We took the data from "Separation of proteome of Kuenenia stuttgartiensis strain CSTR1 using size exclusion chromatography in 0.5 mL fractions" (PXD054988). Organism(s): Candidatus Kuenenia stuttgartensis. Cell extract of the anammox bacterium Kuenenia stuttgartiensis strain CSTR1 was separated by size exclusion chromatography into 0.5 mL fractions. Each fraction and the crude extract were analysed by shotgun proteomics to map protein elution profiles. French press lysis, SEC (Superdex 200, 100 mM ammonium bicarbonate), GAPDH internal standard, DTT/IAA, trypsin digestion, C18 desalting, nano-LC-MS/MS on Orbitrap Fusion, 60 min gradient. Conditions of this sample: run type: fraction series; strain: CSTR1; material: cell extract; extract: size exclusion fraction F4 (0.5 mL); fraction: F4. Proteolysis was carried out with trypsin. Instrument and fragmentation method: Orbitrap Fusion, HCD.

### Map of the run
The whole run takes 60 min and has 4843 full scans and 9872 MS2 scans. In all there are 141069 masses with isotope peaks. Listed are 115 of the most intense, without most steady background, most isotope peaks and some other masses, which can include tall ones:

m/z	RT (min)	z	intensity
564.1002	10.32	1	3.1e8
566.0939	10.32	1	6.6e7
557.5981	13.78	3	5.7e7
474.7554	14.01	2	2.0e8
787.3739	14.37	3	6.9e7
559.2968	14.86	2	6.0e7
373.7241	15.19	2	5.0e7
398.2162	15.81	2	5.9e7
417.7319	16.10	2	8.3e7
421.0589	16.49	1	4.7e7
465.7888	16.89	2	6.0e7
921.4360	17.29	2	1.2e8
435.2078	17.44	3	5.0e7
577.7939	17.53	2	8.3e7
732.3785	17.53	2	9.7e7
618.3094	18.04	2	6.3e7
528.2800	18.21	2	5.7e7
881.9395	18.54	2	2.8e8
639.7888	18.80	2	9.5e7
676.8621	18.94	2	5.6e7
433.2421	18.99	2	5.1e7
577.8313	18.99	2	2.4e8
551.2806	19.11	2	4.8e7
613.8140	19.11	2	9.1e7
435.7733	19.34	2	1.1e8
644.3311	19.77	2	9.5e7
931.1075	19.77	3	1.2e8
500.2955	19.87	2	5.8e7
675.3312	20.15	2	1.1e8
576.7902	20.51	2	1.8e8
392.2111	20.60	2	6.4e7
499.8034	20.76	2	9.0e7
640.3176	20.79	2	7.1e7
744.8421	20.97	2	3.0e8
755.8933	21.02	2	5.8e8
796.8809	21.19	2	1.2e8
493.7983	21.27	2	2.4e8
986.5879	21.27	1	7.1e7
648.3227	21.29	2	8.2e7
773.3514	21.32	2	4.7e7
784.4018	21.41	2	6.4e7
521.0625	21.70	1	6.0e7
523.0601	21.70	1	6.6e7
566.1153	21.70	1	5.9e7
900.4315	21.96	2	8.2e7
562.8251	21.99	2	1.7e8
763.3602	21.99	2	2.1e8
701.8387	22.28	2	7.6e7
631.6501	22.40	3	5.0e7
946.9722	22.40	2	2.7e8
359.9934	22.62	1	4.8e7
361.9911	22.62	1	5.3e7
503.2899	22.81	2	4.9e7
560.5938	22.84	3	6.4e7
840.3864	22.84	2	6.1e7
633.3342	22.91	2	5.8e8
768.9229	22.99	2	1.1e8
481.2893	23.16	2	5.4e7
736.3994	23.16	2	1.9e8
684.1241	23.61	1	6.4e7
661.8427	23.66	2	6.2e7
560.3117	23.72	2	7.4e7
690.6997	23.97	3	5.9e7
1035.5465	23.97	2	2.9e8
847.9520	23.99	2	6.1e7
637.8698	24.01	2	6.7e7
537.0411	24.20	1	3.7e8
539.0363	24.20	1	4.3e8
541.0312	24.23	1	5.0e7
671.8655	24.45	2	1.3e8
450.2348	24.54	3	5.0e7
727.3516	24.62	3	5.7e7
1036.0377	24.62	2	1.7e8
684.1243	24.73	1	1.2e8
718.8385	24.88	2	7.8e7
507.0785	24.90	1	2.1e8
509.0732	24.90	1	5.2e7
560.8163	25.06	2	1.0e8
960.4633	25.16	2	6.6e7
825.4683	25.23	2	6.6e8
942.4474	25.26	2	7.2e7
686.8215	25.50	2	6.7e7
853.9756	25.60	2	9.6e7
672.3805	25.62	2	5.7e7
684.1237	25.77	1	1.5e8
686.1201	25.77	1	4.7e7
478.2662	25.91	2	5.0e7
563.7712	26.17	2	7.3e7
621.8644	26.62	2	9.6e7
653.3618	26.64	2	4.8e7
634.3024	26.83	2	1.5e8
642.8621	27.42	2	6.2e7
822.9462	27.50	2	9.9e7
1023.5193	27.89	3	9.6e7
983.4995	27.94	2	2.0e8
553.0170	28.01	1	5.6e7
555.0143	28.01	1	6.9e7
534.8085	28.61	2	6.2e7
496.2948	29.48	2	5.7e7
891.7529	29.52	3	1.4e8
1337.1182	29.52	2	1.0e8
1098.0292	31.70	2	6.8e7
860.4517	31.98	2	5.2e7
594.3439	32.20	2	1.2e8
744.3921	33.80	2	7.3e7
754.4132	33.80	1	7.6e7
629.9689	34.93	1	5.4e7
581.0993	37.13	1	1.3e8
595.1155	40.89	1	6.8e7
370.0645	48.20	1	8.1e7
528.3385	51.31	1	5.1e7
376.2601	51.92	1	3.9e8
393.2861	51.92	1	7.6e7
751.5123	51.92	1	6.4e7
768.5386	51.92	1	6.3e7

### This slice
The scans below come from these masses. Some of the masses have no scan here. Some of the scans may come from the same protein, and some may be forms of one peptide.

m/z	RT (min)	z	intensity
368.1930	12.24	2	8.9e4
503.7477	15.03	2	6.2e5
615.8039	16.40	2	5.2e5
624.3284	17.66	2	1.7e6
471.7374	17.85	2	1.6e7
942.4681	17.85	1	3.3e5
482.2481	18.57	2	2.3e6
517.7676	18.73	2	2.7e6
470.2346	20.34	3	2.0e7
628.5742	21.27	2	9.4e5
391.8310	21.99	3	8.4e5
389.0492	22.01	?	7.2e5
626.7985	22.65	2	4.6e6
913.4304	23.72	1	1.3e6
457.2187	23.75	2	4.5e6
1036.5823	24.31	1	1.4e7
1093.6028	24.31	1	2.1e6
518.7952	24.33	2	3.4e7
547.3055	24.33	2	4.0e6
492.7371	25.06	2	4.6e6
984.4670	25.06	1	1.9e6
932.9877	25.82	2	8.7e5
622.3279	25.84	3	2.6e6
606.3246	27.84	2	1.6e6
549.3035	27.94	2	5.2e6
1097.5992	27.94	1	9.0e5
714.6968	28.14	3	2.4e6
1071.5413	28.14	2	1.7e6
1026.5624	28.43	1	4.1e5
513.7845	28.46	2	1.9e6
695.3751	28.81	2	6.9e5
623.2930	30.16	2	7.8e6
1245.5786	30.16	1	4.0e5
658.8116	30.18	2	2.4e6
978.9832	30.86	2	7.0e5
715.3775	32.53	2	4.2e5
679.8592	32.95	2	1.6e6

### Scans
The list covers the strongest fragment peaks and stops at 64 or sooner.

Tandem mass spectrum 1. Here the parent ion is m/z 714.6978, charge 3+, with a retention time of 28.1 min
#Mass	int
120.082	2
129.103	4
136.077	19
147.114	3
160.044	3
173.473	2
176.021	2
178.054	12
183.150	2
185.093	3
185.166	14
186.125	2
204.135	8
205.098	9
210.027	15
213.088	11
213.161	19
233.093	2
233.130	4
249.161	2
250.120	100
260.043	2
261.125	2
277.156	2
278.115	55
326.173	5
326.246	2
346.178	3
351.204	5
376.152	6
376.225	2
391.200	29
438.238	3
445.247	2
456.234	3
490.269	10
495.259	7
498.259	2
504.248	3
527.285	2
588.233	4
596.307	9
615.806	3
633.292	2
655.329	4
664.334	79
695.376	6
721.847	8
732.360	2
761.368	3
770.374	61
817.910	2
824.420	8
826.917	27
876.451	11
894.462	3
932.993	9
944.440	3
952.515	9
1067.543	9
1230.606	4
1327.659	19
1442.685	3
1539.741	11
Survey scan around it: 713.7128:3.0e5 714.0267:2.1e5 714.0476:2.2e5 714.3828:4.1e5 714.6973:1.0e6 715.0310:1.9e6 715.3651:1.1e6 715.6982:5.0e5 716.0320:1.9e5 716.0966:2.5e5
What it could be:
1) (+57.02)-GYIVLPDPYDKEVTGSFGK	likely
What each peak is: 250.12 -> a2 | 664.33 -> y12^2 | 770.37 -> y14^2 | 278.12 -> b2 | 391.20 -> b3 | 826.92 -> y15^2 | 213.16 -> int IV | 136.08 -> Imm-Y | 1327.66 -> y12 | 185.17 -> int IV-CO | 1539.74 -> y14 | 876.45 -> y16^2 | 213.09 -> int PD | 490.27 -> b4 | 205.10 -> int FG | 952.52 -> y9 | 596.31 -> y6 | 932.99 -> y17^2 | 1067.54 -> y10 | 721.85 -> y13^2 | 204.14 -> y2 | 824.42 -> y8 | 495.26 -> y5 | 695.38 -> y7 | 376.15 -> int DPY | 326.17 -> int LPD | 351.20 -> y3 | 233.13 -> int PY-CO | 588.23 -> int PDPYD | 655.33 -> y12-H2O^2 | 1230.61 -> y11 | 129.10 -> y1-H2O | 1442.69 -> y13 | 185.09 -> int PD-CO | 438.24 -> y4 | 761.37 -> y14-H2O^2 | 147.11 -> y1 | 504.25 -> int PYDK | 615.81 -> y11^2 | 326.25 -> int IVL | 817.91 -> y15-H2O^2 | 261.13 -> int PY | 732.36 -> int PYDKEV | 249.16 -> int YI-CO | 633.29 -> int PYDKE | 277.16 -> int YI | 120.08 -> Imm-F | 186.13 -> y2-H2O | 376.23 -> int YIV

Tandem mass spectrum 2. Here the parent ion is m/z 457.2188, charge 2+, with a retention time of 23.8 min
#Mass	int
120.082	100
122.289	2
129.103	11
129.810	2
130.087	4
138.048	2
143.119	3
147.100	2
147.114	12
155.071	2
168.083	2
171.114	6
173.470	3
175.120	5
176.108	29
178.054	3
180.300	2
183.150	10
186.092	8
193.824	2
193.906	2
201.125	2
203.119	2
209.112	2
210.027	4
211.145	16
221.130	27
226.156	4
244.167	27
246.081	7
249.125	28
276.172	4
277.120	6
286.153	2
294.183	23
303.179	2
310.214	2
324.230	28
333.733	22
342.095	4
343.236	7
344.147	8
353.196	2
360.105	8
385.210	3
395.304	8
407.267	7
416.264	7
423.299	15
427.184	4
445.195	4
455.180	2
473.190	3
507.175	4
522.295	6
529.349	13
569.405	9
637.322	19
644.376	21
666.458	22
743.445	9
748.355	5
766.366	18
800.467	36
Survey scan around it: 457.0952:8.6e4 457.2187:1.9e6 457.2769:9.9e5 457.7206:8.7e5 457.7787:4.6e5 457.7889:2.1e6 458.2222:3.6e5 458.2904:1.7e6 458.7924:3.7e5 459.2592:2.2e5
What it could be:
1) FEDDIFK	confident
What each peak is: 120.08 -> Imm-F | 249.13 -> a2 | 294.18 -> y2 | 637.32 -> y5 | 766.37 -> y6 | 147.11 -> y1 | 129.10 -> y1-H2O | 344.15 -> int DDI | 360.11 -> int EDD | 407.27 -> y3 | 277.12 -> b2 | 522.30 -> y4 | 748.36 -> y6-H2O | 342.10 -> int EDD-H2O | 507.18 -> b4 | 130.09 -> y1-NH3 | 276.17 -> y2-H2O | 473.19 -> int EDDI

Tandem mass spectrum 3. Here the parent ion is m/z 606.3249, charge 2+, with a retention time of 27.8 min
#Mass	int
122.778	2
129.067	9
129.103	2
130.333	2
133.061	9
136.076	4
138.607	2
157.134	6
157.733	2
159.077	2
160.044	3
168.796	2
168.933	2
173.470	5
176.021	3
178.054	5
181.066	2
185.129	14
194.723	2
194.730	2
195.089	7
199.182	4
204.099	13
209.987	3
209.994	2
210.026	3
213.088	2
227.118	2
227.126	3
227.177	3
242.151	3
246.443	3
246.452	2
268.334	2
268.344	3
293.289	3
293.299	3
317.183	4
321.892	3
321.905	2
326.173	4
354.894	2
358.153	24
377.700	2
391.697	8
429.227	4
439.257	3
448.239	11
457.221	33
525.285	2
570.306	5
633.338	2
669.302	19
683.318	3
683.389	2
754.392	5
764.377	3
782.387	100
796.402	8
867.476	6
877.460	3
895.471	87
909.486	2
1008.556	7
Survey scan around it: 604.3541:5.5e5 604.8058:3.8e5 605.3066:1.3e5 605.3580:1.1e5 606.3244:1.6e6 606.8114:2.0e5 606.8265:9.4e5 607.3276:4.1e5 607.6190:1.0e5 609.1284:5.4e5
What it could be:
1) GHYVPDIILAGG	confident
What each peak is: 782.39 -> b7 | 895.47 -> b8 | 457.22 -> b4 | 358.15 -> b3 | 669.30 -> b6 | 185.13 -> int LA | 204.10 -> y3 | 448.24 -> b8^2 | 129.07 -> int AG | 133.06 -> y2 | 391.70 -> b7^2 | 1008.56 -> b9 | 195.09 -> b2 | 867.48 -> a8 | 157.13 -> int LA-CO | 754.39 -> a7 | 317.18 -> y4 | 199.18 -> int II-CO | 326.17 -> int PDI | 429.23 -> a4 | 136.08 -> Imm-Y | 242.15 -> int LAG | 764.38 -> b7-H2O | 227.18 -> int II | 439.26 -> int PDII | 877.46 -> b8-H2O | 213.09 -> int PD

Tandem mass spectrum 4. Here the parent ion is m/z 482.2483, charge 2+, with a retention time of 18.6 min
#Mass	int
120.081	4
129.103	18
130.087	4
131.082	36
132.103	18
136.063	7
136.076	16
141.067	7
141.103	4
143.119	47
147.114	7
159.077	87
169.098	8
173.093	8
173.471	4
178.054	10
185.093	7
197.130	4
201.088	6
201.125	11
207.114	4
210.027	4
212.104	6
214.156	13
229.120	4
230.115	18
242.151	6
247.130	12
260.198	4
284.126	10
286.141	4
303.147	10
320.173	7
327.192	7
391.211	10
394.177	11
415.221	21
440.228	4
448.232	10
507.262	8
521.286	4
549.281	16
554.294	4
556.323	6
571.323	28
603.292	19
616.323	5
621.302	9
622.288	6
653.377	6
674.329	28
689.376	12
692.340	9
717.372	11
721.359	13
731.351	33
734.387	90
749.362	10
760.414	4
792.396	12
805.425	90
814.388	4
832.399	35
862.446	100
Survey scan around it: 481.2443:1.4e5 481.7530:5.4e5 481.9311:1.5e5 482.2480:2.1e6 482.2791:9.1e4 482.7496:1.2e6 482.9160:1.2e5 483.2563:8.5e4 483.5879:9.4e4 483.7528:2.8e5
What it could be:
1) TGAYRPADL	confident
What each peak is: 862.45 -> y8 | 805.43 -> y7 | 734.39 -> y6 | 159.08 -> b2 | 131.08 -> a2 | 832.40 -> b8 | 571.32 -> y5 | 415.22 -> y4 | 132.10 -> y1 | 230.12 -> b3 | 549.28 -> b5 | 136.08 -> Imm-Y | 689.38 -> a7 | 247.13 -> y2 | 717.37 -> b7 | 284.13 -> int PAD | 391.21 -> int AYR | 448.23 -> int GAYR | 169.10 -> int PA | 320.17 -> int YR | 141.07 -> b2-H2O | 212.10 -> b3-H2O | 440.23 -> int RPAD | 141.10 -> int PA-CO | 229.12 -> y2-H2O | 521.29 -> a5 | 814.39 -> b8-H2O | 554.29 -> y5-NH3

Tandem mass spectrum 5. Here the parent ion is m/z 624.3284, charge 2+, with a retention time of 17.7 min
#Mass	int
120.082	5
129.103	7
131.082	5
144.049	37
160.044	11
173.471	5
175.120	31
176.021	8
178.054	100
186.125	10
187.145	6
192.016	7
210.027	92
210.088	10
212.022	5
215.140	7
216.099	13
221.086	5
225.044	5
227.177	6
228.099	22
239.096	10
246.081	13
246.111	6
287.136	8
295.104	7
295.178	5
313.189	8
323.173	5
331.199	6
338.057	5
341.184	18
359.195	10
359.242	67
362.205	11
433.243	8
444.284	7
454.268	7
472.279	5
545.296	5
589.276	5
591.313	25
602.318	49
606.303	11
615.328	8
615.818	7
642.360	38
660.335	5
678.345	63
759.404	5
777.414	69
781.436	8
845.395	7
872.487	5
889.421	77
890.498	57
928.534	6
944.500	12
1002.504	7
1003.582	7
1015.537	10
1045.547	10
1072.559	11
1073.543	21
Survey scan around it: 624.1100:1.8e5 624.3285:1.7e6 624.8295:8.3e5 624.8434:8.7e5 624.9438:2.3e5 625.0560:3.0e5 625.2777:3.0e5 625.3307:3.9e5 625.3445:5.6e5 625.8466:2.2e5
What it could be:
1) (+57.02)-TGAYRPADLAR	possible
What each peak is: 889.42 -> b8 | 359.24 -> y3 | 642.36 -> y6 | 175.12 -> y1 | 1073.54 -> b10 | 216.10 -> b2 | 944.50 -> y8-NH3 | 606.30 -> b5 | 1072.56 -> y10-NH3 | 1015.54 -> y9-NH3 | 1045.55 -> a10 | 287.14 -> b3 | 781.44 -> y7-NH3 | 615.33 -> precursor-H2O^2 | 1002.50 -> b9 | 615.82 -> precursor-NH3^2 | 131.08 -> a1 | 589.28 -> b5-NH3 | 545.30 -> y10^2

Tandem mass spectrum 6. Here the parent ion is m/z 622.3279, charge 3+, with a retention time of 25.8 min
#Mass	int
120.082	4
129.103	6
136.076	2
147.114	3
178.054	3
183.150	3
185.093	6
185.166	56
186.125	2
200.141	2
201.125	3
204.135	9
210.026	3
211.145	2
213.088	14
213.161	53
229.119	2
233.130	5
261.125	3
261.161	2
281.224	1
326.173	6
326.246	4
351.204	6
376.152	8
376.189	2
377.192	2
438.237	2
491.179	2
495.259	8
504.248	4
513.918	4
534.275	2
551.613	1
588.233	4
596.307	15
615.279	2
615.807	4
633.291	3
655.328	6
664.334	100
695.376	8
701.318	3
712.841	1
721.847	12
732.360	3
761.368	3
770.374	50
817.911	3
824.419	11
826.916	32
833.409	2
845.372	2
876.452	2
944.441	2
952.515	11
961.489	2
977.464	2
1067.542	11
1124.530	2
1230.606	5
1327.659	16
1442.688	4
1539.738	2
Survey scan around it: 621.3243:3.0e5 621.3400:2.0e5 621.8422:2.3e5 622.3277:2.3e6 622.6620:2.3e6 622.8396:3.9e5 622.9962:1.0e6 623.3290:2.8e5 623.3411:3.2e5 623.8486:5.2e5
What it could be:
1) IVLPDPYDKEVTGSFGK	confident
What each peak is: 664.33 -> y12^2 | 185.17 -> a2 | 213.16 -> b2 | 770.37 -> y14^2 | 826.92 -> y15^2 | 1327.66 -> y12 | 596.31 -> y6 | 213.09 -> int PD | 721.85 -> y13^2 | 1067.54 -> y10 | 952.52 -> y9 | 824.42 -> y8 | 204.14 -> y2 | 495.26 -> y5 | 695.38 -> y7 | 376.15 -> int DPY | 655.33 -> y12-H2O^2 | 326.17 -> int LPD | 351.20 -> y3 | 129.10 -> y1-H2O | 185.09 -> int PD-CO | 233.13 -> int PY-CO | 1230.61 -> y11 | 615.81 -> y11^2 | 588.23 -> int PDPYD | 120.08 -> Imm-F | 513.92 -> y14^3 | 1442.69 -> y13 | 326.25 -> b3 | 504.25 -> int PYDK | 633.29 -> int PYDKE | 147.11 -> y1 | 761.37 -> y14-H2O^2 | 732.36 -> int PYDKEV | 201.13 -> int VT | 183.15 -> int LP-CO | 817.91 -> y15-H2O^2 | 261.13 -> int PY | 136.08 -> Imm-Y | 876.45 -> y16^2 | 211.15 -> int LP | 1539.74 -> y14 | 491.18 -> int DPYD | 534.28 -> y10^2 | 186.13 -> y2-H2O | 438.24 -> y4 | 229.12 -> int EV | 551.61 -> y15^3 | 712.84 -> y13-H2O^2

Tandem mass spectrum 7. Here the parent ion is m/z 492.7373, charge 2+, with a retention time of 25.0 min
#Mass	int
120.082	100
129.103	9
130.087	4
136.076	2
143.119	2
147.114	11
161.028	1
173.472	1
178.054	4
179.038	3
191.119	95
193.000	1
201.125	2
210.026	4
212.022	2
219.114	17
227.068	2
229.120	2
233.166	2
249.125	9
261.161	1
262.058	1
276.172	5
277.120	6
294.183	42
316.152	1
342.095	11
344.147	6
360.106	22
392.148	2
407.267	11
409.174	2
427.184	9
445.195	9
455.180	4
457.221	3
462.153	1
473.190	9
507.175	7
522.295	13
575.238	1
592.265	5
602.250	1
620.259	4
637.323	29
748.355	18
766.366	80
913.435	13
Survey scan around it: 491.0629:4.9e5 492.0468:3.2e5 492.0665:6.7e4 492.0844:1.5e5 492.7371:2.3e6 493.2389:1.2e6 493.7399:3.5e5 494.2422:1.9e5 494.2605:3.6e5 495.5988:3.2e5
Relative to scan 2, the neutral mass is about 71.04 Da heavier. Shared peaks include that scan's y1, y2, y3, y4, y5 and y6.
What it could be:
1) AFEDDIFK	confident
What each peak is: 120.08 -> Imm-F | 191.12 -> a2 | 766.37 -> y6 | 294.18 -> y2 | 637.32 -> y5 | 360.11 -> int EDD | 748.36 -> y6-H2O | 219.11 -> b2 | 913.44 -> y7 | 522.30 -> y4 | 147.11 -> y1 | 342.10 -> int EDD-H2O | 407.27 -> y3 | 129.10 -> y1-H2O | 249.13 -> int FE-CO | 473.19 -> int EDDI | 507.18 -> int FEDD | 344.15 -> int DDI | 277.12 -> int FE | 276.17 -> y2-H2O | 130.09 -> y1-NH3 | 457.22 -> y7^2 | 201.13 -> int DI-CO | 392.15 -> int FED | 229.12 -> int DI | 233.17 -> int IF-CO | 261.16 -> int IF

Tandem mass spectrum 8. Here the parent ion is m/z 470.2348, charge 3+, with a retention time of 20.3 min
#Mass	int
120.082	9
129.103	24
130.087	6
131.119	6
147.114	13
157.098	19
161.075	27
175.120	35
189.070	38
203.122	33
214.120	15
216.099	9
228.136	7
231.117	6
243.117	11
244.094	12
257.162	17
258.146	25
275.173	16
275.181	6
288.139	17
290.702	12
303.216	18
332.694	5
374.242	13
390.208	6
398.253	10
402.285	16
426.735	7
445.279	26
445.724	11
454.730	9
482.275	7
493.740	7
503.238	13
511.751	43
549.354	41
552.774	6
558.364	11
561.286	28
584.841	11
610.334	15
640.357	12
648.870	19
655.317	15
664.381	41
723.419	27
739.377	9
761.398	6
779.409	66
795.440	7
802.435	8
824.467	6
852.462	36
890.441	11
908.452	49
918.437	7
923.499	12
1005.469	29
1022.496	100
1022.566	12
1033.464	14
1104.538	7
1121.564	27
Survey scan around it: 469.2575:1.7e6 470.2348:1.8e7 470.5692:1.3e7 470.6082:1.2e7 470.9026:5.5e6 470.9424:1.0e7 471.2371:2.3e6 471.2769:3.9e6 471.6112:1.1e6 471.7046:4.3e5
What it could be:
1) VGMVNEDDFVKR	confident
What each peak is: 1022.50 -> y8 | 779.41 -> y6 | 908.45 -> y7 | 511.75 -> y8^2 | 549.35 -> y4 | 664.38 -> y5 | 189.07 -> int GM | 175.12 -> y1 | 203.12 -> int MV-CO | 1005.47 -> y8-NH3 | 561.29 -> y9^2 | 1121.56 -> y9 | 161.08 -> int GM-CO | 129.10 -> a2 | 157.10 -> b2 | 303.22 -> y2 | 288.14 -> b3 | 402.29 -> y3 | 214.12 -> int VN | 655.32 -> y11^2 | 503.24 -> y8-NH3^2 | 244.09 -> int NE | 445.72 -> y7-H2O^2 | 890.44 -> y7-H2O | 120.08 -> Imm-F | 216.10 -> int NE-CO | 454.73 -> y7^2 | 1104.54 -> y9-NH3 | 390.21 -> y6^2 | 231.12 -> int MV | 275.18 -> y4^2 | 552.77 -> y9-NH3^2 | 761.40 -> y6-H2O | 332.69 -> y5^2
Likely also present: LQRPIDELAVQK (3+), giving 147.11 -> y1 | 275.17 -> y2 | 374.24 -> y3 | 398.25 -> b3 | 445.28 -> y4 | 558.36 -> y5 | 723.42 -> b6 | 802.44 -> y7 | 852.46 -> b7

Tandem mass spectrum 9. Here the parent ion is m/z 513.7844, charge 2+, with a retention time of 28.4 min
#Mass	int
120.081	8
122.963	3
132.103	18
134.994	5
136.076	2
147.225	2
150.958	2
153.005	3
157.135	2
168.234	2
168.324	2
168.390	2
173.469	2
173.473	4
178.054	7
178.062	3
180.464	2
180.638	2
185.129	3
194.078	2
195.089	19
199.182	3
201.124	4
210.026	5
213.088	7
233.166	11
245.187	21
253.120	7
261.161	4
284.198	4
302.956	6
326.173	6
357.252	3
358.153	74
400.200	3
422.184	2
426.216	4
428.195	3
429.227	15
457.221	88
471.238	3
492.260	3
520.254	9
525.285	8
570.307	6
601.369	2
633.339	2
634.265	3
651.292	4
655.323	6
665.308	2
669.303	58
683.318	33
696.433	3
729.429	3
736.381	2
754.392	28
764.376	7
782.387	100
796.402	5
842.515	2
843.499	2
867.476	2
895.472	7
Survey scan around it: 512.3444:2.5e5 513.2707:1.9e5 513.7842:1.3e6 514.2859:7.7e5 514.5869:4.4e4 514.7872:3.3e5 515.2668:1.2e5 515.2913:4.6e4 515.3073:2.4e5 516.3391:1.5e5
Against scan 3, this peptide measures about 185.08 Da lighter. The peaks in common include that scan's b2, b3, b4, b6, b7 and b8. Moved by the same mass: that scan's y4 to 132.10 (y1 here).
What it could be:
1) GHYVPDIIL	confident
What each peak is: 782.39 -> b7 | 457.22 -> b4 | 358.15 -> b3 | 669.30 -> b6 | 754.39 -> a7 | 245.19 -> y2 | 195.09 -> b2 | 132.10 -> y1 | 429.23 -> a4 | 895.47 -> b8 | 764.38 -> b7-H2O | 213.09 -> int PD | 326.17 -> int PDI | 651.29 -> b6-H2O | 400.20 -> int HYV | 136.08 -> Imm-Y | 867.48 -> a8

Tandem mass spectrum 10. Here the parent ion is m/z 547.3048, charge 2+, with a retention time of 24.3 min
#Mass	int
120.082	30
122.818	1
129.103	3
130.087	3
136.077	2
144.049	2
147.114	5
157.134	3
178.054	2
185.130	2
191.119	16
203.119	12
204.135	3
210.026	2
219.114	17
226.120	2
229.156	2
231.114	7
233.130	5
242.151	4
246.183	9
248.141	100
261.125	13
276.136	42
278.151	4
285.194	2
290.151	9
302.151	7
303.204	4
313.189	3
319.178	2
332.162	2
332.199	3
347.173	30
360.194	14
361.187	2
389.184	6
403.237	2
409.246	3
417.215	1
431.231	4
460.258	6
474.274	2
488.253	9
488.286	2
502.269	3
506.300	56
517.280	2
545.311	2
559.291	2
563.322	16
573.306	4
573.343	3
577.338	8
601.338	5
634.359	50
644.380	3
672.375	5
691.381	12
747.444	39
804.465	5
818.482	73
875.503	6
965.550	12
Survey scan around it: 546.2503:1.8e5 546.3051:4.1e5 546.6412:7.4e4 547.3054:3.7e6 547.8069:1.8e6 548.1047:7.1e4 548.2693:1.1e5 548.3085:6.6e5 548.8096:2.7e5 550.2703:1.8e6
What it could be:
1) (+57.02)-AFALGAPYVK	probable
What each peak is: 248.14 -> a2 | 818.48 -> y8 | 506.30 -> y4 | 634.36 -> y6 | 276.14 -> b2 | 747.44 -> y7 | 120.08 -> Imm-F | 347.17 -> b3 | 219.11 -> int FA | 191.12 -> int FA-CO | 360.19 -> int PYV | 261.13 -> int PY | 965.55 -> y9 | 246.18 -> y2 | 577.34 -> y5 | 389.18 -> int GAPY | 460.26 -> b4 | 233.13 -> int PY-CO | 147.11 -> y1 | 431.23 -> int APYV | 242.15 -> int ALG | 157.13 -> int AL-CO | 129.10 -> y1-H2O | 332.20 -> int FAL | 313.19 -> int ALGA | 409.25 -> y3 | 130.09 -> y1-NH3 | 226.12 -> int GAP | 332.16 -> int APY | 136.08 -> Imm-Y | 229.16 -> y2-NH3 | 185.13 -> int AL | 488.29 -> y4-H2O | 517.28 -> b5 | 319.18 -> a3

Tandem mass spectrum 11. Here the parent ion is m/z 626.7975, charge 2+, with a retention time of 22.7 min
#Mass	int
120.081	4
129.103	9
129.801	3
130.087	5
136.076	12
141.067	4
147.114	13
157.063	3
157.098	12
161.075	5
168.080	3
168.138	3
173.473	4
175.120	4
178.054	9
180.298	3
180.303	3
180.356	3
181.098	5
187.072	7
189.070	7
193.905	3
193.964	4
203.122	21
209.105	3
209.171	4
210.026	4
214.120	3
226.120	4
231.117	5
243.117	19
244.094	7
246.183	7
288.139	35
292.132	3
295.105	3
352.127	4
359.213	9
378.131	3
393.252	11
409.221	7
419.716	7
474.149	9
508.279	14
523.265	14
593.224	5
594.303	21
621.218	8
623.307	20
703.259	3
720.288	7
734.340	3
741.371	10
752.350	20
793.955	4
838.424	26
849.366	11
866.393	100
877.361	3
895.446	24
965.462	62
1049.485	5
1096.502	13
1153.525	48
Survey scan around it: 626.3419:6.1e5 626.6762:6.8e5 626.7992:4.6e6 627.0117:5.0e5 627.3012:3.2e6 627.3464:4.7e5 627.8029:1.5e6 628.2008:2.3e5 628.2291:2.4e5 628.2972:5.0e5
Compared with scan 8, this peptide measures about 156.10 Da lighter. Recurring here: scan 8's b2 and b3. Shifted by that mass: that scan's y2 to 147.11 (y1 here), y3 to 246.18 (y2 here), y4 to 393.25 (y3 here), y5 to 508.28 (y4 here), y6 to 623.31 (y5 here).
What it could be:
1) VGMVNEDDFVK	confident
What each peak is: 866.39 -> y7 | 965.46 -> y8 | 1153.53 -> y10 | 288.14 -> b3 | 203.12 -> int MV-CO | 752.35 -> y6 | 623.31 -> y5 | 508.28 -> y4 | 147.11 -> y1 | 1096.50 -> y9 | 157.10 -> b2 | 393.25 -> y3 | 849.37 -> y7-NH3 | 129.10 -> a2 | 474.15 -> int NEDD | 189.07 -> int GM | 246.18 -> y2 | 130.09 -> y1-NH3 | 161.08 -> int GM-CO | 231.12 -> int MV | 120.08 -> Imm-F | 734.34 -> y6-H2O | 378.13 -> int DDF | 214.12 -> int VN
Likely also present: ADGNGPFANSFR (2+), giving 175.12 -> y1 | 187.07 -> b2 | 244.09 -> b3 | 409.22 -> y3 | 523.27 -> y4 | 594.30 -> y5 | 741.37 -> y6 | 838.42 -> y7 | 895.45 -> y8

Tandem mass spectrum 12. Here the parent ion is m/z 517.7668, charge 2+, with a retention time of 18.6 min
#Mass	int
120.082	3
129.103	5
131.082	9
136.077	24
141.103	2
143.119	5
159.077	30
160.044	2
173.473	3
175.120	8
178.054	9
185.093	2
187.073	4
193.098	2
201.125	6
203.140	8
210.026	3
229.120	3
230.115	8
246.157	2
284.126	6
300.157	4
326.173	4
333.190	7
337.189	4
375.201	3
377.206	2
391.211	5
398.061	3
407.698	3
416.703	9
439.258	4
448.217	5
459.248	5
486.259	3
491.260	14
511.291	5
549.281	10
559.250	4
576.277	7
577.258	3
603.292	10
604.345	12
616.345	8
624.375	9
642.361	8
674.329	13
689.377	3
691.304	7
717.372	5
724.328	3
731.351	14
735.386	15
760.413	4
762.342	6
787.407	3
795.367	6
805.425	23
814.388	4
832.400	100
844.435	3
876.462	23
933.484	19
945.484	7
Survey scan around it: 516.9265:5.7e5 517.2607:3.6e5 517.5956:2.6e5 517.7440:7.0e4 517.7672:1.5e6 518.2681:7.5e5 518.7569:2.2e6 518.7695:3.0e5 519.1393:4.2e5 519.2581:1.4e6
Compared with scan 4, the neutral mass is about 71.04 Da heavier. Shared peaks include scan 4's b2, b3, b5, b7 and b8. Moved by the same mass: that scan's y1 to 203.14 (y2 here), y4 to 486.26 (y5 here), y5 to 642.36 (y6 here), y6 to 805.43 (y7 here), y7 to 876.46 (y8 here).
What it could be:
1) TGAYRPADLA	confident
What each peak is: 832.40 -> b8 | 159.08 -> b2 | 136.08 -> Imm-Y | 876.46 -> y8 | 805.43 -> y7 | 933.48 -> y9 | 549.28 -> b5 | 131.08 -> a2 | 416.70 -> b8^2 | 642.36 -> y6 | 203.14 -> y2 | 230.12 -> b3 | 945.48 -> b9 | 201.13 -> int DL-CO | 284.13 -> int PAD | 391.21 -> int AYR | 717.37 -> b7 | 187.07 -> int AD | 814.39 -> b8-H2O | 300.16 -> y3-H2O | 787.41 -> y7-H2O | 486.26 -> y5 | 229.12 -> int DL | 689.38 -> a7 | 407.70 -> b8-H2O^2

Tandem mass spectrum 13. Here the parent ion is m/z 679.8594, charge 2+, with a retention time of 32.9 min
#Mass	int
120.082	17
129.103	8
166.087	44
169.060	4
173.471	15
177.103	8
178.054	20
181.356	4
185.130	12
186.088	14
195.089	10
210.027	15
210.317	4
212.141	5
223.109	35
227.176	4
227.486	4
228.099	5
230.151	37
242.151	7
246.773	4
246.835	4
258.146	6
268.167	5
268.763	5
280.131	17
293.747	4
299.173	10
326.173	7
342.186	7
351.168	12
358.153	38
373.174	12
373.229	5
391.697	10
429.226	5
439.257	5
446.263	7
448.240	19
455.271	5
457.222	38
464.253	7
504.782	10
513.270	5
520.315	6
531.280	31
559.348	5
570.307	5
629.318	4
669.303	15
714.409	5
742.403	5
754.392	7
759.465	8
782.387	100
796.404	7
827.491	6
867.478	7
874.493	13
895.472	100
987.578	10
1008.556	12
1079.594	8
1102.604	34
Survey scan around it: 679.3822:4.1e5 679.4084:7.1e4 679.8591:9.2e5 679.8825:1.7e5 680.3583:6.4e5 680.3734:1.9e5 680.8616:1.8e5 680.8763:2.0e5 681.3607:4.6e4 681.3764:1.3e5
Against scan 3, the neutral mass is about 147.07 Da heavier. The peaks in common include that scan's b3, b4, b6, b7, b7^2, b8, b8^2 and b9. Moved by the same mass: that scan's y2 to 280.13 (y3 here), y3 to 351.17 (y4 here), y4 to 464.25 (y5 here).
What it could be:
1) GHYVPDIILAGGF	confident
What each peak is: 895.47 -> b8 | 782.39 -> b7 | 166.09 -> y1 | 457.22 -> b4 | 358.15 -> b3 | 223.11 -> y2 | 448.24 -> b8^2 | 120.08 -> Imm-F | 280.13 -> y3 | 669.30 -> b6 | 186.09 -> int AGG | 351.17 -> y4 | 185.13 -> int LA | 1008.56 -> b9 | 504.78 -> b9^2 | 391.70 -> b7^2 | 195.09 -> b2 | 299.17 -> int LAGG | 1079.59 -> b10 | 326.17 -> int PDI | 464.25 -> y5 | 754.39 -> a7 | 242.15 -> int LAG | 867.48 -> a8 | 439.26 -> int PDII | 429.23 -> a4 | 227.18 -> int II

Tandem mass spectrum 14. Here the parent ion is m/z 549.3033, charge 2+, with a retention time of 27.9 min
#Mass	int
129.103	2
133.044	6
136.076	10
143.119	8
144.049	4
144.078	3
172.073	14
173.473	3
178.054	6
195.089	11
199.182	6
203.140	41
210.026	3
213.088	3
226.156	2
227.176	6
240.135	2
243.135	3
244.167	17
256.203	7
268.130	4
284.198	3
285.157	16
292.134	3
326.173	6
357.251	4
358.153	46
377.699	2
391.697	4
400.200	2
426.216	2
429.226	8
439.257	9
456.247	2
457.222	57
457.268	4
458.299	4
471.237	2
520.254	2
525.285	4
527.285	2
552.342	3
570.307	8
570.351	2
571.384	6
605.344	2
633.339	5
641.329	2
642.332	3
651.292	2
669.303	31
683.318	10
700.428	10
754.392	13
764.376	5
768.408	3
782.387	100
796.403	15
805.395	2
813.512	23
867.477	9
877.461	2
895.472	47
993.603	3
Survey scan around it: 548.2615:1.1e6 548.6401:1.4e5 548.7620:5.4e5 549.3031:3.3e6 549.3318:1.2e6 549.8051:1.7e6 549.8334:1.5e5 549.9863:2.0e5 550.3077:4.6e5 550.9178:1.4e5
Compared with scan 9, this peptide measures about 71.04 Da heavier. Recurring here: that scan's b2, b3, b4, b6, b7 and b8. Shifted by that mass: that scan's y1 to 203.14 (y2 here).
What it could be:
1) GHYVPDIILA	confident
What each peak is: 782.39 -> b7 | 457.22 -> b4 | 895.47 -> b8 | 358.15 -> b3 | 203.14 -> y2 | 669.30 -> b6 | 754.39 -> a7 | 195.09 -> b2 | 136.08 -> Imm-Y | 867.48 -> a8 | 439.26 -> int PDII | 429.23 -> a4 | 326.17 -> int PDI | 199.18 -> int II-CO | 227.18 -> int II | 764.38 -> b7-H2O | 391.70 -> b7^2 | 213.09 -> int PD | 552.34 -> int PDIIL | 877.46 -> b8-H2O | 651.29 -> b6-H2O | 400.20 -> int HYV

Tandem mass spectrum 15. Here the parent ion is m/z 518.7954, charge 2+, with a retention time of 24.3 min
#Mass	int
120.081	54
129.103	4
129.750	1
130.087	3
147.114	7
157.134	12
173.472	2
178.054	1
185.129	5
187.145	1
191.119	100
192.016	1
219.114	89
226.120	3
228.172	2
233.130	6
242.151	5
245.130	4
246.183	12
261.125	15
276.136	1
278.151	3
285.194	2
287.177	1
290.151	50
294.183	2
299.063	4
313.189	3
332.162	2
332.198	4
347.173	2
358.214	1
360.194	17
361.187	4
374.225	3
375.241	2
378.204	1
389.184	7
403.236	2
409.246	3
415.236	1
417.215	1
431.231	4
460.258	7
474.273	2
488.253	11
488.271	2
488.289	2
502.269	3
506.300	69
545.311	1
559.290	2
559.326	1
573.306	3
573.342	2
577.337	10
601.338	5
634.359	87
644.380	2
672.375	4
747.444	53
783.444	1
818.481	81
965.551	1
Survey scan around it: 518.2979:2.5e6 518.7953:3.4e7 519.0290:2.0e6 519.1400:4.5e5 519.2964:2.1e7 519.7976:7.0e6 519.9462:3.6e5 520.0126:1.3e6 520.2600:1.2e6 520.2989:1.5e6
Against scan 10, this peptide measures about 57.02 Da lighter. Shared peaks include scan 10's y2, y3, y4, y5, y6, y7, y8 and y9. Moved by the same mass: that scan's b2 to 219.11, b3 to 290.15, b4 to 403.24, b5 to 460.26.
What it could be:
1) AFALGAPYVK	confident
What each peak is: 191.12 -> a2 | 219.11 -> b2 | 634.36 -> y6 | 818.48 -> y8 | 506.30 -> y4 | 120.08 -> Imm-F | 747.44 -> y7 | 290.15 -> b3 | 360.19 -> int PYV | 261.13 -> int PY | 157.13 -> int AL-CO | 246.18 -> y2 | 577.34 -> y5 | 147.11 -> y1 | 389.18 -> int GAPY | 460.26 -> b5 | 233.13 -> int PY-CO | 242.15 -> int ALG | 185.13 -> int AL | 431.23 -> int APYV | 129.10 -> y1-H2O | 332.20 -> int FAL | 313.19 -> int ALGA | 130.09 -> y1-NH3 | 409.25 -> y3 | 374.23 -> y7^2 | 226.12 -> int GAP | 403.24 -> b4 | 332.16 -> int APY | 375.24 -> a4 | 488.29 -> y4-H2O | 228.17 -> y2-H2O | 965.55 -> y9

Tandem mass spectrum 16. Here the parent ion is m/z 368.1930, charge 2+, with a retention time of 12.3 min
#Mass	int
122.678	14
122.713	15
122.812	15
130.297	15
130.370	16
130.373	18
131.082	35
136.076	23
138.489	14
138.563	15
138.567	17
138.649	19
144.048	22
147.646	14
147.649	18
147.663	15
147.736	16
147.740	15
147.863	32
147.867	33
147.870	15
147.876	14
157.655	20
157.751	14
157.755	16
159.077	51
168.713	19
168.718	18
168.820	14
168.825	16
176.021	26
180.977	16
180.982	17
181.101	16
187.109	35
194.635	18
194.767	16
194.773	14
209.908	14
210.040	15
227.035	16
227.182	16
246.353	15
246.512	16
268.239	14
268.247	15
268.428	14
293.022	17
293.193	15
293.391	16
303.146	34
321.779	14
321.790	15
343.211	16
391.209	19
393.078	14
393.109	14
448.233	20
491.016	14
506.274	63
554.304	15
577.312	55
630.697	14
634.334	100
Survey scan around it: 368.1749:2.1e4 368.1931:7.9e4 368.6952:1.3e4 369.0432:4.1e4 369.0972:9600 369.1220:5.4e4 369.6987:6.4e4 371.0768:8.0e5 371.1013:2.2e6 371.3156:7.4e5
Against scan 4, this peptide measures about 228.11 Da lighter. Shared peaks include that scan's b2. Shifted by that mass: scan 4's y4 to 187.11 (y2 here), y5 to 343.21 (y3 here), y6 to 506.27 (y4 here), y7 to 577.31 (y5 here), y8 to 634.33 (y6 here).
What it could be:
1) TGAYRPA	confident
What each peak is: 634.33 -> y6 | 506.27 -> y4 | 577.31 -> y5 | 159.08 -> b2 | 131.08 -> a2 | 187.11 -> y2 | 136.08 -> Imm-Y | 448.23 -> int GAYR | 391.21 -> int AYR | 343.21 -> y3

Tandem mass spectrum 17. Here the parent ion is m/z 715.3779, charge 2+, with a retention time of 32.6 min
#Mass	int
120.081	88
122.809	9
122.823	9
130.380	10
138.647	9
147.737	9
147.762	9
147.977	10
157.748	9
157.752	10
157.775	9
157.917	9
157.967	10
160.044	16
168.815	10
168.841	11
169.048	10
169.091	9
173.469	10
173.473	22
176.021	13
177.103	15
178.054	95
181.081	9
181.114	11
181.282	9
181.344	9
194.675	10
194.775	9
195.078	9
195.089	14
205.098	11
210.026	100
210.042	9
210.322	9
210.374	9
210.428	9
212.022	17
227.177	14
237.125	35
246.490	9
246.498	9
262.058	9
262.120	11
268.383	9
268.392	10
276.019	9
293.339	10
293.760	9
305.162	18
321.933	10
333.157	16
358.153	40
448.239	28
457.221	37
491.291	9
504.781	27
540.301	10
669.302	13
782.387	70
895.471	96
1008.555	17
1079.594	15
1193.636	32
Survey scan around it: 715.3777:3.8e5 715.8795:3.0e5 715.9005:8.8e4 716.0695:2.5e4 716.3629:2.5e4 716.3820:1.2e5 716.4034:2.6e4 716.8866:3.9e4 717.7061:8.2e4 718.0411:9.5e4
Against scan 13, the neutral mass is about 71.04 Da heavier. The peaks in common include that scan's b4, b6, b7, b8, b8^2, b9, b9^2 and b10. Moved by the same mass: scan 13's y1 to 237.13 (y2 here).
What it could be:
1) GHYVPDIILAGGFA	confident
What each peak is: 895.47 -> b8 | 120.08 -> Imm-F | 782.39 -> b7 | 358.15 -> b3 | 457.22 -> b4 | 237.13 -> y2 | 1193.64 -> b12 | 448.24 -> b8^2 | 504.78 -> b9^2 | 1008.56 -> b9 | 333.16 -> y4-H2O | 177.10 -> int GF-CO | 1079.59 -> b10 | 227.18 -> int II | 195.09 -> b2 | 669.30 -> b6 | 205.10 -> int GF | 262.12 -> int GGF | 540.30 -> b10^2

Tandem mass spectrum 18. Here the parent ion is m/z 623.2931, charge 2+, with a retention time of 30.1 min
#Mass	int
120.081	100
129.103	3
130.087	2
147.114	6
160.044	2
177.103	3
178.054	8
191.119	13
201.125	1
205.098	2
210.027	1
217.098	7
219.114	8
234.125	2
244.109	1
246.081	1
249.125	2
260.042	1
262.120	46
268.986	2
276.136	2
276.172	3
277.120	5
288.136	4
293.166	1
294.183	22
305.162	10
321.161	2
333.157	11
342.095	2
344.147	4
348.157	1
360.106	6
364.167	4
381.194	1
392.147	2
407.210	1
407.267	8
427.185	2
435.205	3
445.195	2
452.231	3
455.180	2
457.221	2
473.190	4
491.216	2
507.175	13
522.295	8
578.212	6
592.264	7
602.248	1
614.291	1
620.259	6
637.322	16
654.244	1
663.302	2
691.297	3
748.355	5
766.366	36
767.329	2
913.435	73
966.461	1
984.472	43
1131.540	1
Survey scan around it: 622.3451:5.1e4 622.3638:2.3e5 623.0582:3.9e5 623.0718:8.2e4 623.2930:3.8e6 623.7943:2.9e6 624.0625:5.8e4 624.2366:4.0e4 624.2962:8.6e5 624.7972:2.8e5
Relative to scan 7, this peptide measures about 261.11 Da heavier. Shared peaks include scan 7's y1, y2, y3, y4, y5, y6, y7 and y7^2.
What it could be:
1) GGFAFEDDIFK	confident
What each peak is: 120.08 -> Imm-F | 913.44 -> y7 | 262.12 -> b3 | 984.47 -> y8 | 766.37 -> y6 | 294.18 -> y2 | 637.32 -> y5 | 507.18 -> int FEDD | 191.12 -> int FA-CO | 333.16 -> b4 | 305.16 -> a4 | 522.30 -> y4 | 407.27 -> y3 | 219.11 -> int FA | 147.11 -> y1 | 360.11 -> int EDD | 748.36 -> y6-H2O | 277.12 -> int FE | 344.15 -> int DDI | 473.19 -> int EDDI | 129.10 -> y1-H2O | 177.10 -> int GF-CO | 276.17 -> y2-H2O | 130.09 -> y1-NH3 | 392.15 -> int FED | 205.10 -> int GF | 342.10 -> int EDD-H2O | 457.22 -> y7^2 | 249.13 -> int FE-CO | 491.22 -> int DDIF | 234.13 -> a3 | 276.14 -> int GFA | 1131.54 -> y9 | 614.29 -> precursor-H2O^2 | 966.46 -> y8-H2O | 348.16 -> int AFE | 244.11 -> b3-H2O

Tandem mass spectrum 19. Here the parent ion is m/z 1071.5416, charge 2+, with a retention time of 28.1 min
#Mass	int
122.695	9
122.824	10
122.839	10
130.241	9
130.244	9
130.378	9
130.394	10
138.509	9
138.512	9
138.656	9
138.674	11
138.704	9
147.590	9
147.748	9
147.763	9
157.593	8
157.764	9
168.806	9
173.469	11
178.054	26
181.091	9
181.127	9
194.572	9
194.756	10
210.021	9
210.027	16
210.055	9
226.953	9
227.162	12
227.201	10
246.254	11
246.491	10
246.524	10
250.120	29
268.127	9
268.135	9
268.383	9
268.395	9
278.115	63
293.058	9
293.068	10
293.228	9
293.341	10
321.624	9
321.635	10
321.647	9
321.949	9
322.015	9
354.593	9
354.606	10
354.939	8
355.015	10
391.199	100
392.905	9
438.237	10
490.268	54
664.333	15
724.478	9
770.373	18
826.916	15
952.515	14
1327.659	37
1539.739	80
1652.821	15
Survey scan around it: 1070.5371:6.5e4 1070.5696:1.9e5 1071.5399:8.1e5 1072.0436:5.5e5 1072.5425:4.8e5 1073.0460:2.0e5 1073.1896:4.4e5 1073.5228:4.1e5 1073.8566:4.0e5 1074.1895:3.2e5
What it could be:
1) (+57.02)-GYIVLPDPYDKEVTGSFGK	possible
What each peak is: 391.20 -> b3 | 1539.74 -> y14 | 278.12 -> b2 | 490.27 -> b4 | 1327.66 -> y12 | 250.12 -> a2 | 770.37 -> y14^2 | 826.92 -> y15^2 | 664.33 -> y12^2 | 1652.82 -> y15 | 952.52 -> y9 | 438.24 -> y4

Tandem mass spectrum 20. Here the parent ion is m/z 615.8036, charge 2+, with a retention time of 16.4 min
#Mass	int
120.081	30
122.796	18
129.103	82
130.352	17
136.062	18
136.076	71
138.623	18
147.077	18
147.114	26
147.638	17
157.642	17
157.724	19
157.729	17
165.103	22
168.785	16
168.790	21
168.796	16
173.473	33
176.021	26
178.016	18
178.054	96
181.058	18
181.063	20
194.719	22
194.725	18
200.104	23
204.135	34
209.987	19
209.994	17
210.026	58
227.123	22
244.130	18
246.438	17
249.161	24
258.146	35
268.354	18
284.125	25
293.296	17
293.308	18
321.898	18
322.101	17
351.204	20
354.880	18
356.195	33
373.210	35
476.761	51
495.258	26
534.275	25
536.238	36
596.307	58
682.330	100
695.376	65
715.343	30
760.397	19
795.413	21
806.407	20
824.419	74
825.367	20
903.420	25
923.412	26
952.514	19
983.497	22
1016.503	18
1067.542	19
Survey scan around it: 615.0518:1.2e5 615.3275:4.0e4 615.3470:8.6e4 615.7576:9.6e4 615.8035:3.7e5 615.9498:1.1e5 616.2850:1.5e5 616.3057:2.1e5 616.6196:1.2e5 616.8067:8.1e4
Relative to scan 6, this peptide measures about 634.37 Da lighter. The peaks in common include that scan's y3, y5, y6, y7, y8, y9, y10 and y10^2.
What it could be:
1) YDKEVTGSFGK	confident
What each peak is: 129.10 -> y1-H2O | 824.42 -> y8 | 136.08 -> Imm-Y | 695.38 -> y7 | 596.31 -> y6 | 476.76 -> y9^2 | 536.24 -> b4 | 258.15 -> int VTG | 204.14 -> y2 | 120.08 -> Imm-F | 495.26 -> y5 | 147.11 -> y1 | 534.28 -> y10^2 | 806.41 -> y8-H2O | 351.20 -> y3 | 952.51 -> y9 | 1067.54 -> y10

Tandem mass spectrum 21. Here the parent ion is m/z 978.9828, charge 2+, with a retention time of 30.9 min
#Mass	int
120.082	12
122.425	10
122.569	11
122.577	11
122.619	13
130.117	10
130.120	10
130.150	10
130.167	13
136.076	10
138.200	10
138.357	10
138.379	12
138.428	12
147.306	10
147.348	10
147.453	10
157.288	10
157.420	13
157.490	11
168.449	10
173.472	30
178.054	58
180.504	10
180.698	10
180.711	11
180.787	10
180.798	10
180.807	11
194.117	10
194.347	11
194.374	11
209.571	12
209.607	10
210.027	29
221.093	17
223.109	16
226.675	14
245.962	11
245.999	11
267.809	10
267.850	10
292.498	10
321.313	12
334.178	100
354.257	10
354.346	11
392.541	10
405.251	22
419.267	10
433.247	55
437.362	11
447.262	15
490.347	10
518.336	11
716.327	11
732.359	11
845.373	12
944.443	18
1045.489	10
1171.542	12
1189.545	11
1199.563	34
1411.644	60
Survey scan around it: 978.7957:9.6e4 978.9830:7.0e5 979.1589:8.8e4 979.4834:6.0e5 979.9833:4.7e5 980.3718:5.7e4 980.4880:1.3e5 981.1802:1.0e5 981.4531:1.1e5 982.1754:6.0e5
What it could be:
1) GYIVLPDPYDKEVTGSFG	probable
What each peak is: 334.18 -> b3 | 1411.64 -> y13 | 433.25 -> b4 | 1199.56 -> y11 | 405.25 -> a4 | 221.09 -> b2 | 223.11 -> y2 | 120.08 -> Imm-F | 716.33 -> int PDPYDK | 732.36 -> int PYDKEV | 136.08 -> Imm-Y

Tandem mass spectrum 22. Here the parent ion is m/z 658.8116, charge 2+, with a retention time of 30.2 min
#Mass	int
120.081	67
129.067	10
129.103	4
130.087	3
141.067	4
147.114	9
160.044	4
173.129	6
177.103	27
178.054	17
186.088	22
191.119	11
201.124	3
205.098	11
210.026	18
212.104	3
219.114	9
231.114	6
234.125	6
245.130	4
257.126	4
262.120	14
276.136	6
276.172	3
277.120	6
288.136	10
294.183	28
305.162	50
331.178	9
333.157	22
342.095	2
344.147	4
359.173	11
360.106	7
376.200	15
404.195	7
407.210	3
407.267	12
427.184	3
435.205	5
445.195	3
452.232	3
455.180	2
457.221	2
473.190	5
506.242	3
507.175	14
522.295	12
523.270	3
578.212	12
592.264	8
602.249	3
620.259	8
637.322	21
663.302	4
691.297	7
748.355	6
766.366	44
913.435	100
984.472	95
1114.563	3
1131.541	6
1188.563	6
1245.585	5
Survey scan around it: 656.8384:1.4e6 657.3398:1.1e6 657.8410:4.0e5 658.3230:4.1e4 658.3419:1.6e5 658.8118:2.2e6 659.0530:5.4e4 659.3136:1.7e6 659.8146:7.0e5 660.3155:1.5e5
Compared with scan 18, this peptide measures about 71.04 Da heavier. The two peak together, so the shorter may have broken off the longer in the ion source. Recurring here: that scan's y3, y4, y5, y6, y7, y7^2, y8 and y9. Shifted by that mass: that scan's b3 to 333.16 (b4 here), b4 to 404.20 (b5 here).
What it could be:
1) AGGFAFEDDIFK	confident
What each peak is: 913.44 -> y7 | 984.47 -> y8 | 120.08 -> Imm-F | 305.16 -> a4 | 766.37 -> y6 | 294.18 -> y2 | 177.10 -> int GF-CO | 333.16 -> b4 | 186.09 -> b3 | 637.32 -> y5 | 376.20 -> a5 | 507.18 -> int FEDD | 262.12 -> int GGF | 522.30 -> y4 | 407.27 -> y3 | 205.10 -> int GF | 191.12 -> int FA-CO | 129.07 -> b2 | 219.11 -> int FA | 147.11 -> y1 | 404.20 -> b5 | 360.11 -> int EDD | 1131.54 -> y9 | 276.14 -> int GFA | 1188.56 -> y10 | 748.36 -> y6-H2O | 277.12 -> int FE | 1245.59 -> y11 | 473.19 -> int EDDI | 129.10 -> y1-H2O | 344.15 -> int DDI | 130.09 -> y1-NH3 | 276.17 -> y2-H2O | 342.10 -> int EDD-H2O | 457.22 -> y7^2

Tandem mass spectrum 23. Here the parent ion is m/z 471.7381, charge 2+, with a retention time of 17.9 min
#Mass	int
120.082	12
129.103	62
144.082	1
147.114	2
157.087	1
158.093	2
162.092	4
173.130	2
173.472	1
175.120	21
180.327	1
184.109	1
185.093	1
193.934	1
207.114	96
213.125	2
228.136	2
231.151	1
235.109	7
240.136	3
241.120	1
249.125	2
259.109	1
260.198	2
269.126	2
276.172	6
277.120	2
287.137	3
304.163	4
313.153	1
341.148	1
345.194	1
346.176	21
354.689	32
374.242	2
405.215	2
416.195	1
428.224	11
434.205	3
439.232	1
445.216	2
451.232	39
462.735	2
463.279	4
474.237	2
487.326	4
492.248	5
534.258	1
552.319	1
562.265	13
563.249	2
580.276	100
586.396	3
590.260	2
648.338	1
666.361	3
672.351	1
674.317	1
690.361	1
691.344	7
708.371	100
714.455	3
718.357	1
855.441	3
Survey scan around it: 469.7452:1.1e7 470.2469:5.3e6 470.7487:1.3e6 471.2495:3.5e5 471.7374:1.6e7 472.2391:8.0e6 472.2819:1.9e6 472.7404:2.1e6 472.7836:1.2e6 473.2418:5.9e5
What it could be:
1) SFKEFER	confident
What each peak is: 580.28 -> y4 | 708.37 -> y5 | 207.11 -> a2 | 451.23 -> y3 | 354.69 -> y5^2 | 175.12 -> y1 | 346.18 -> b3-NH3 | 562.27 -> y4-H2O | 120.08 -> Imm-F | 428.22 -> y6^2 | 691.34 -> y5-NH3 | 235.11 -> b2 | 276.17 -> int FK | 492.25 -> b4 | 304.16 -> y2 | 855.44 -> y6 | 287.14 -> y2-NH3 | 434.21 -> y3-NH3 | 474.24 -> b4-H2O | 462.74 -> precursor-H2O^2 | 277.12 -> int EF | 249.13 -> int EF-CO | 158.09 -> y1-NH3 | 563.25 -> y4-NH3 | 405.22 -> int FKE | 345.19 -> b3-H2O | 690.36 -> y5-H2O | 259.11 -> int EF-H2O | 534.26 -> int KEFE

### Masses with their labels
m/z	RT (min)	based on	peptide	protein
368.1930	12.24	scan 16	TGAYRPA	Glutamate synthase (NADPH) large chain (Q1Q3W5)
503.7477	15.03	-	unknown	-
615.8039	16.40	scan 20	YDKEVTGSFGK	Glutamate synthase (NADPH) large chain (Q1Q3W5)
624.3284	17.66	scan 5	(+57.02)-TGAYRPADLAR (uncertain)	Glutamate synthase (NADPH) large chain (Q1Q3W5), if the peptide is right
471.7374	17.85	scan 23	SFKEFER	Glutamate synthase (NADPH) large chain (Q1Q3W5)
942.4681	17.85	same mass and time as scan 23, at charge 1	SFKEFER	Glutamate synthase (NADPH) large chain (Q1Q3W5)
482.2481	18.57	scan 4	TGAYRPADL	Glutamate synthase (NADPH) large chain (Q1Q3W5)
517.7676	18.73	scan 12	TGAYRPADLA	Glutamate synthase (NADPH) large chain (Q1Q3W5)
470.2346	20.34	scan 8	VGMVNEDDFVKR	Glutamate synthase (NADPH) large chain (Q1Q3W5)
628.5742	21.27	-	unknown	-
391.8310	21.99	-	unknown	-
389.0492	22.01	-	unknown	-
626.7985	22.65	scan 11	VGMVNEDDFVK	Glutamate synthase (NADPH) large chain (Q1Q3W5)
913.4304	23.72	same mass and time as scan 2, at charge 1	FEDDIFK	Glutamate synthase (NADPH) large chain (Q1Q3W5)
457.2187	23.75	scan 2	FEDDIFK	Glutamate synthase (NADPH) large chain (Q1Q3W5)
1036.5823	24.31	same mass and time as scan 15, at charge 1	AFALGAPYVK	Glutamate synthase (NADPH) large chain (Q1Q3W5)
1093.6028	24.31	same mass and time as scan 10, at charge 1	(+57.02)-AFALGAPYVK	Glutamate synthase (NADPH) large chain (Q1Q3W5)
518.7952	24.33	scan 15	AFALGAPYVK	Glutamate synthase (NADPH) large chain (Q1Q3W5)
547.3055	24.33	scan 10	(+57.02)-AFALGAPYVK	Glutamate synthase (NADPH) large chain (Q1Q3W5)
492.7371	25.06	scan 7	AFEDDIFK	Glutamate synthase (NADPH) large chain (Q1Q3W5)
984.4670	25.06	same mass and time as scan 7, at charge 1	AFEDDIFK	Glutamate synthase (NADPH) large chain (Q1Q3W5)
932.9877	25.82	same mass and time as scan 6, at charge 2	IVLPDPYDKEVTGSFGK	Glutamate synthase (NADPH) large chain (Q1Q3W5)
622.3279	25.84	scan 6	IVLPDPYDKEVTGSFGK	Glutamate synthase (NADPH) large chain (Q1Q3W5)
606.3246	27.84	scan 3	GHYVPDIILAGG	Glutamate synthase (NADPH) large chain (Q1Q3W5)
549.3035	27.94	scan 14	GHYVPDIILA	Glutamate synthase (NADPH) large chain (Q1Q3W5)
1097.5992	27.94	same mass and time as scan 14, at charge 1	GHYVPDIILA	Glutamate synthase (NADPH) large chain (Q1Q3W5)
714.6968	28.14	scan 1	(+57.02)-GYIVLPDPYDKEVTGSFGK (uncertain)	Glutamate synthase (NADPH) large chain (Q1Q3W5), if the peptide is right
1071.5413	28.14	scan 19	(+57.02)-GYIVLPDPYDKEVTGSFGK (only a guess)	Glutamate synthase (NADPH) large chain (Q1Q3W5), if the peptide is right
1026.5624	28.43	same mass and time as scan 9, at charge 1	GHYVPDIIL	Glutamate synthase (NADPH) large chain (Q1Q3W5)
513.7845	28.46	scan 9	GHYVPDIIL	Glutamate synthase (NADPH) large chain (Q1Q3W5)
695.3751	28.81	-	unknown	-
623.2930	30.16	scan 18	GGFAFEDDIFK	Glutamate synthase (NADPH) large chain (Q1Q3W5)
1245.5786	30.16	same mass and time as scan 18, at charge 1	GGFAFEDDIFK	Glutamate synthase (NADPH) large chain (Q1Q3W5)
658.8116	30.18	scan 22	AGGFAFEDDIFK	Glutamate synthase (NADPH) large chain (Q1Q3W5)
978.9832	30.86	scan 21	GYIVLPDPYDKEVTGSFG	Glutamate synthase (NADPH) large chain (Q1Q3W5)
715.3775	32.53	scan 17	GHYVPDIILAGGFA	Glutamate synthase (NADPH) large chain (Q1Q3W5)
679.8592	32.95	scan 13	GHYVPDIILAGGF	Glutamate synthase (NADPH) large chain (Q1Q3W5)

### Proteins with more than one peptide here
- Scans 2, 3, 4, 6, 7, 8, 9, 10, 11, 12, 13, 14, 15, 16, 17, 18, 20, 21, 22 and 23: 19 peptides of Glutamate synthase (NADPH) large chain (KsCSTR_24380, Q1Q3W5, Kuenenia stuttgartiensis). These scans cover residues 247-272, 276-287, 303-312 and 368-398 of its 579 residues. Scans 1, 5 and 19 may belong here too.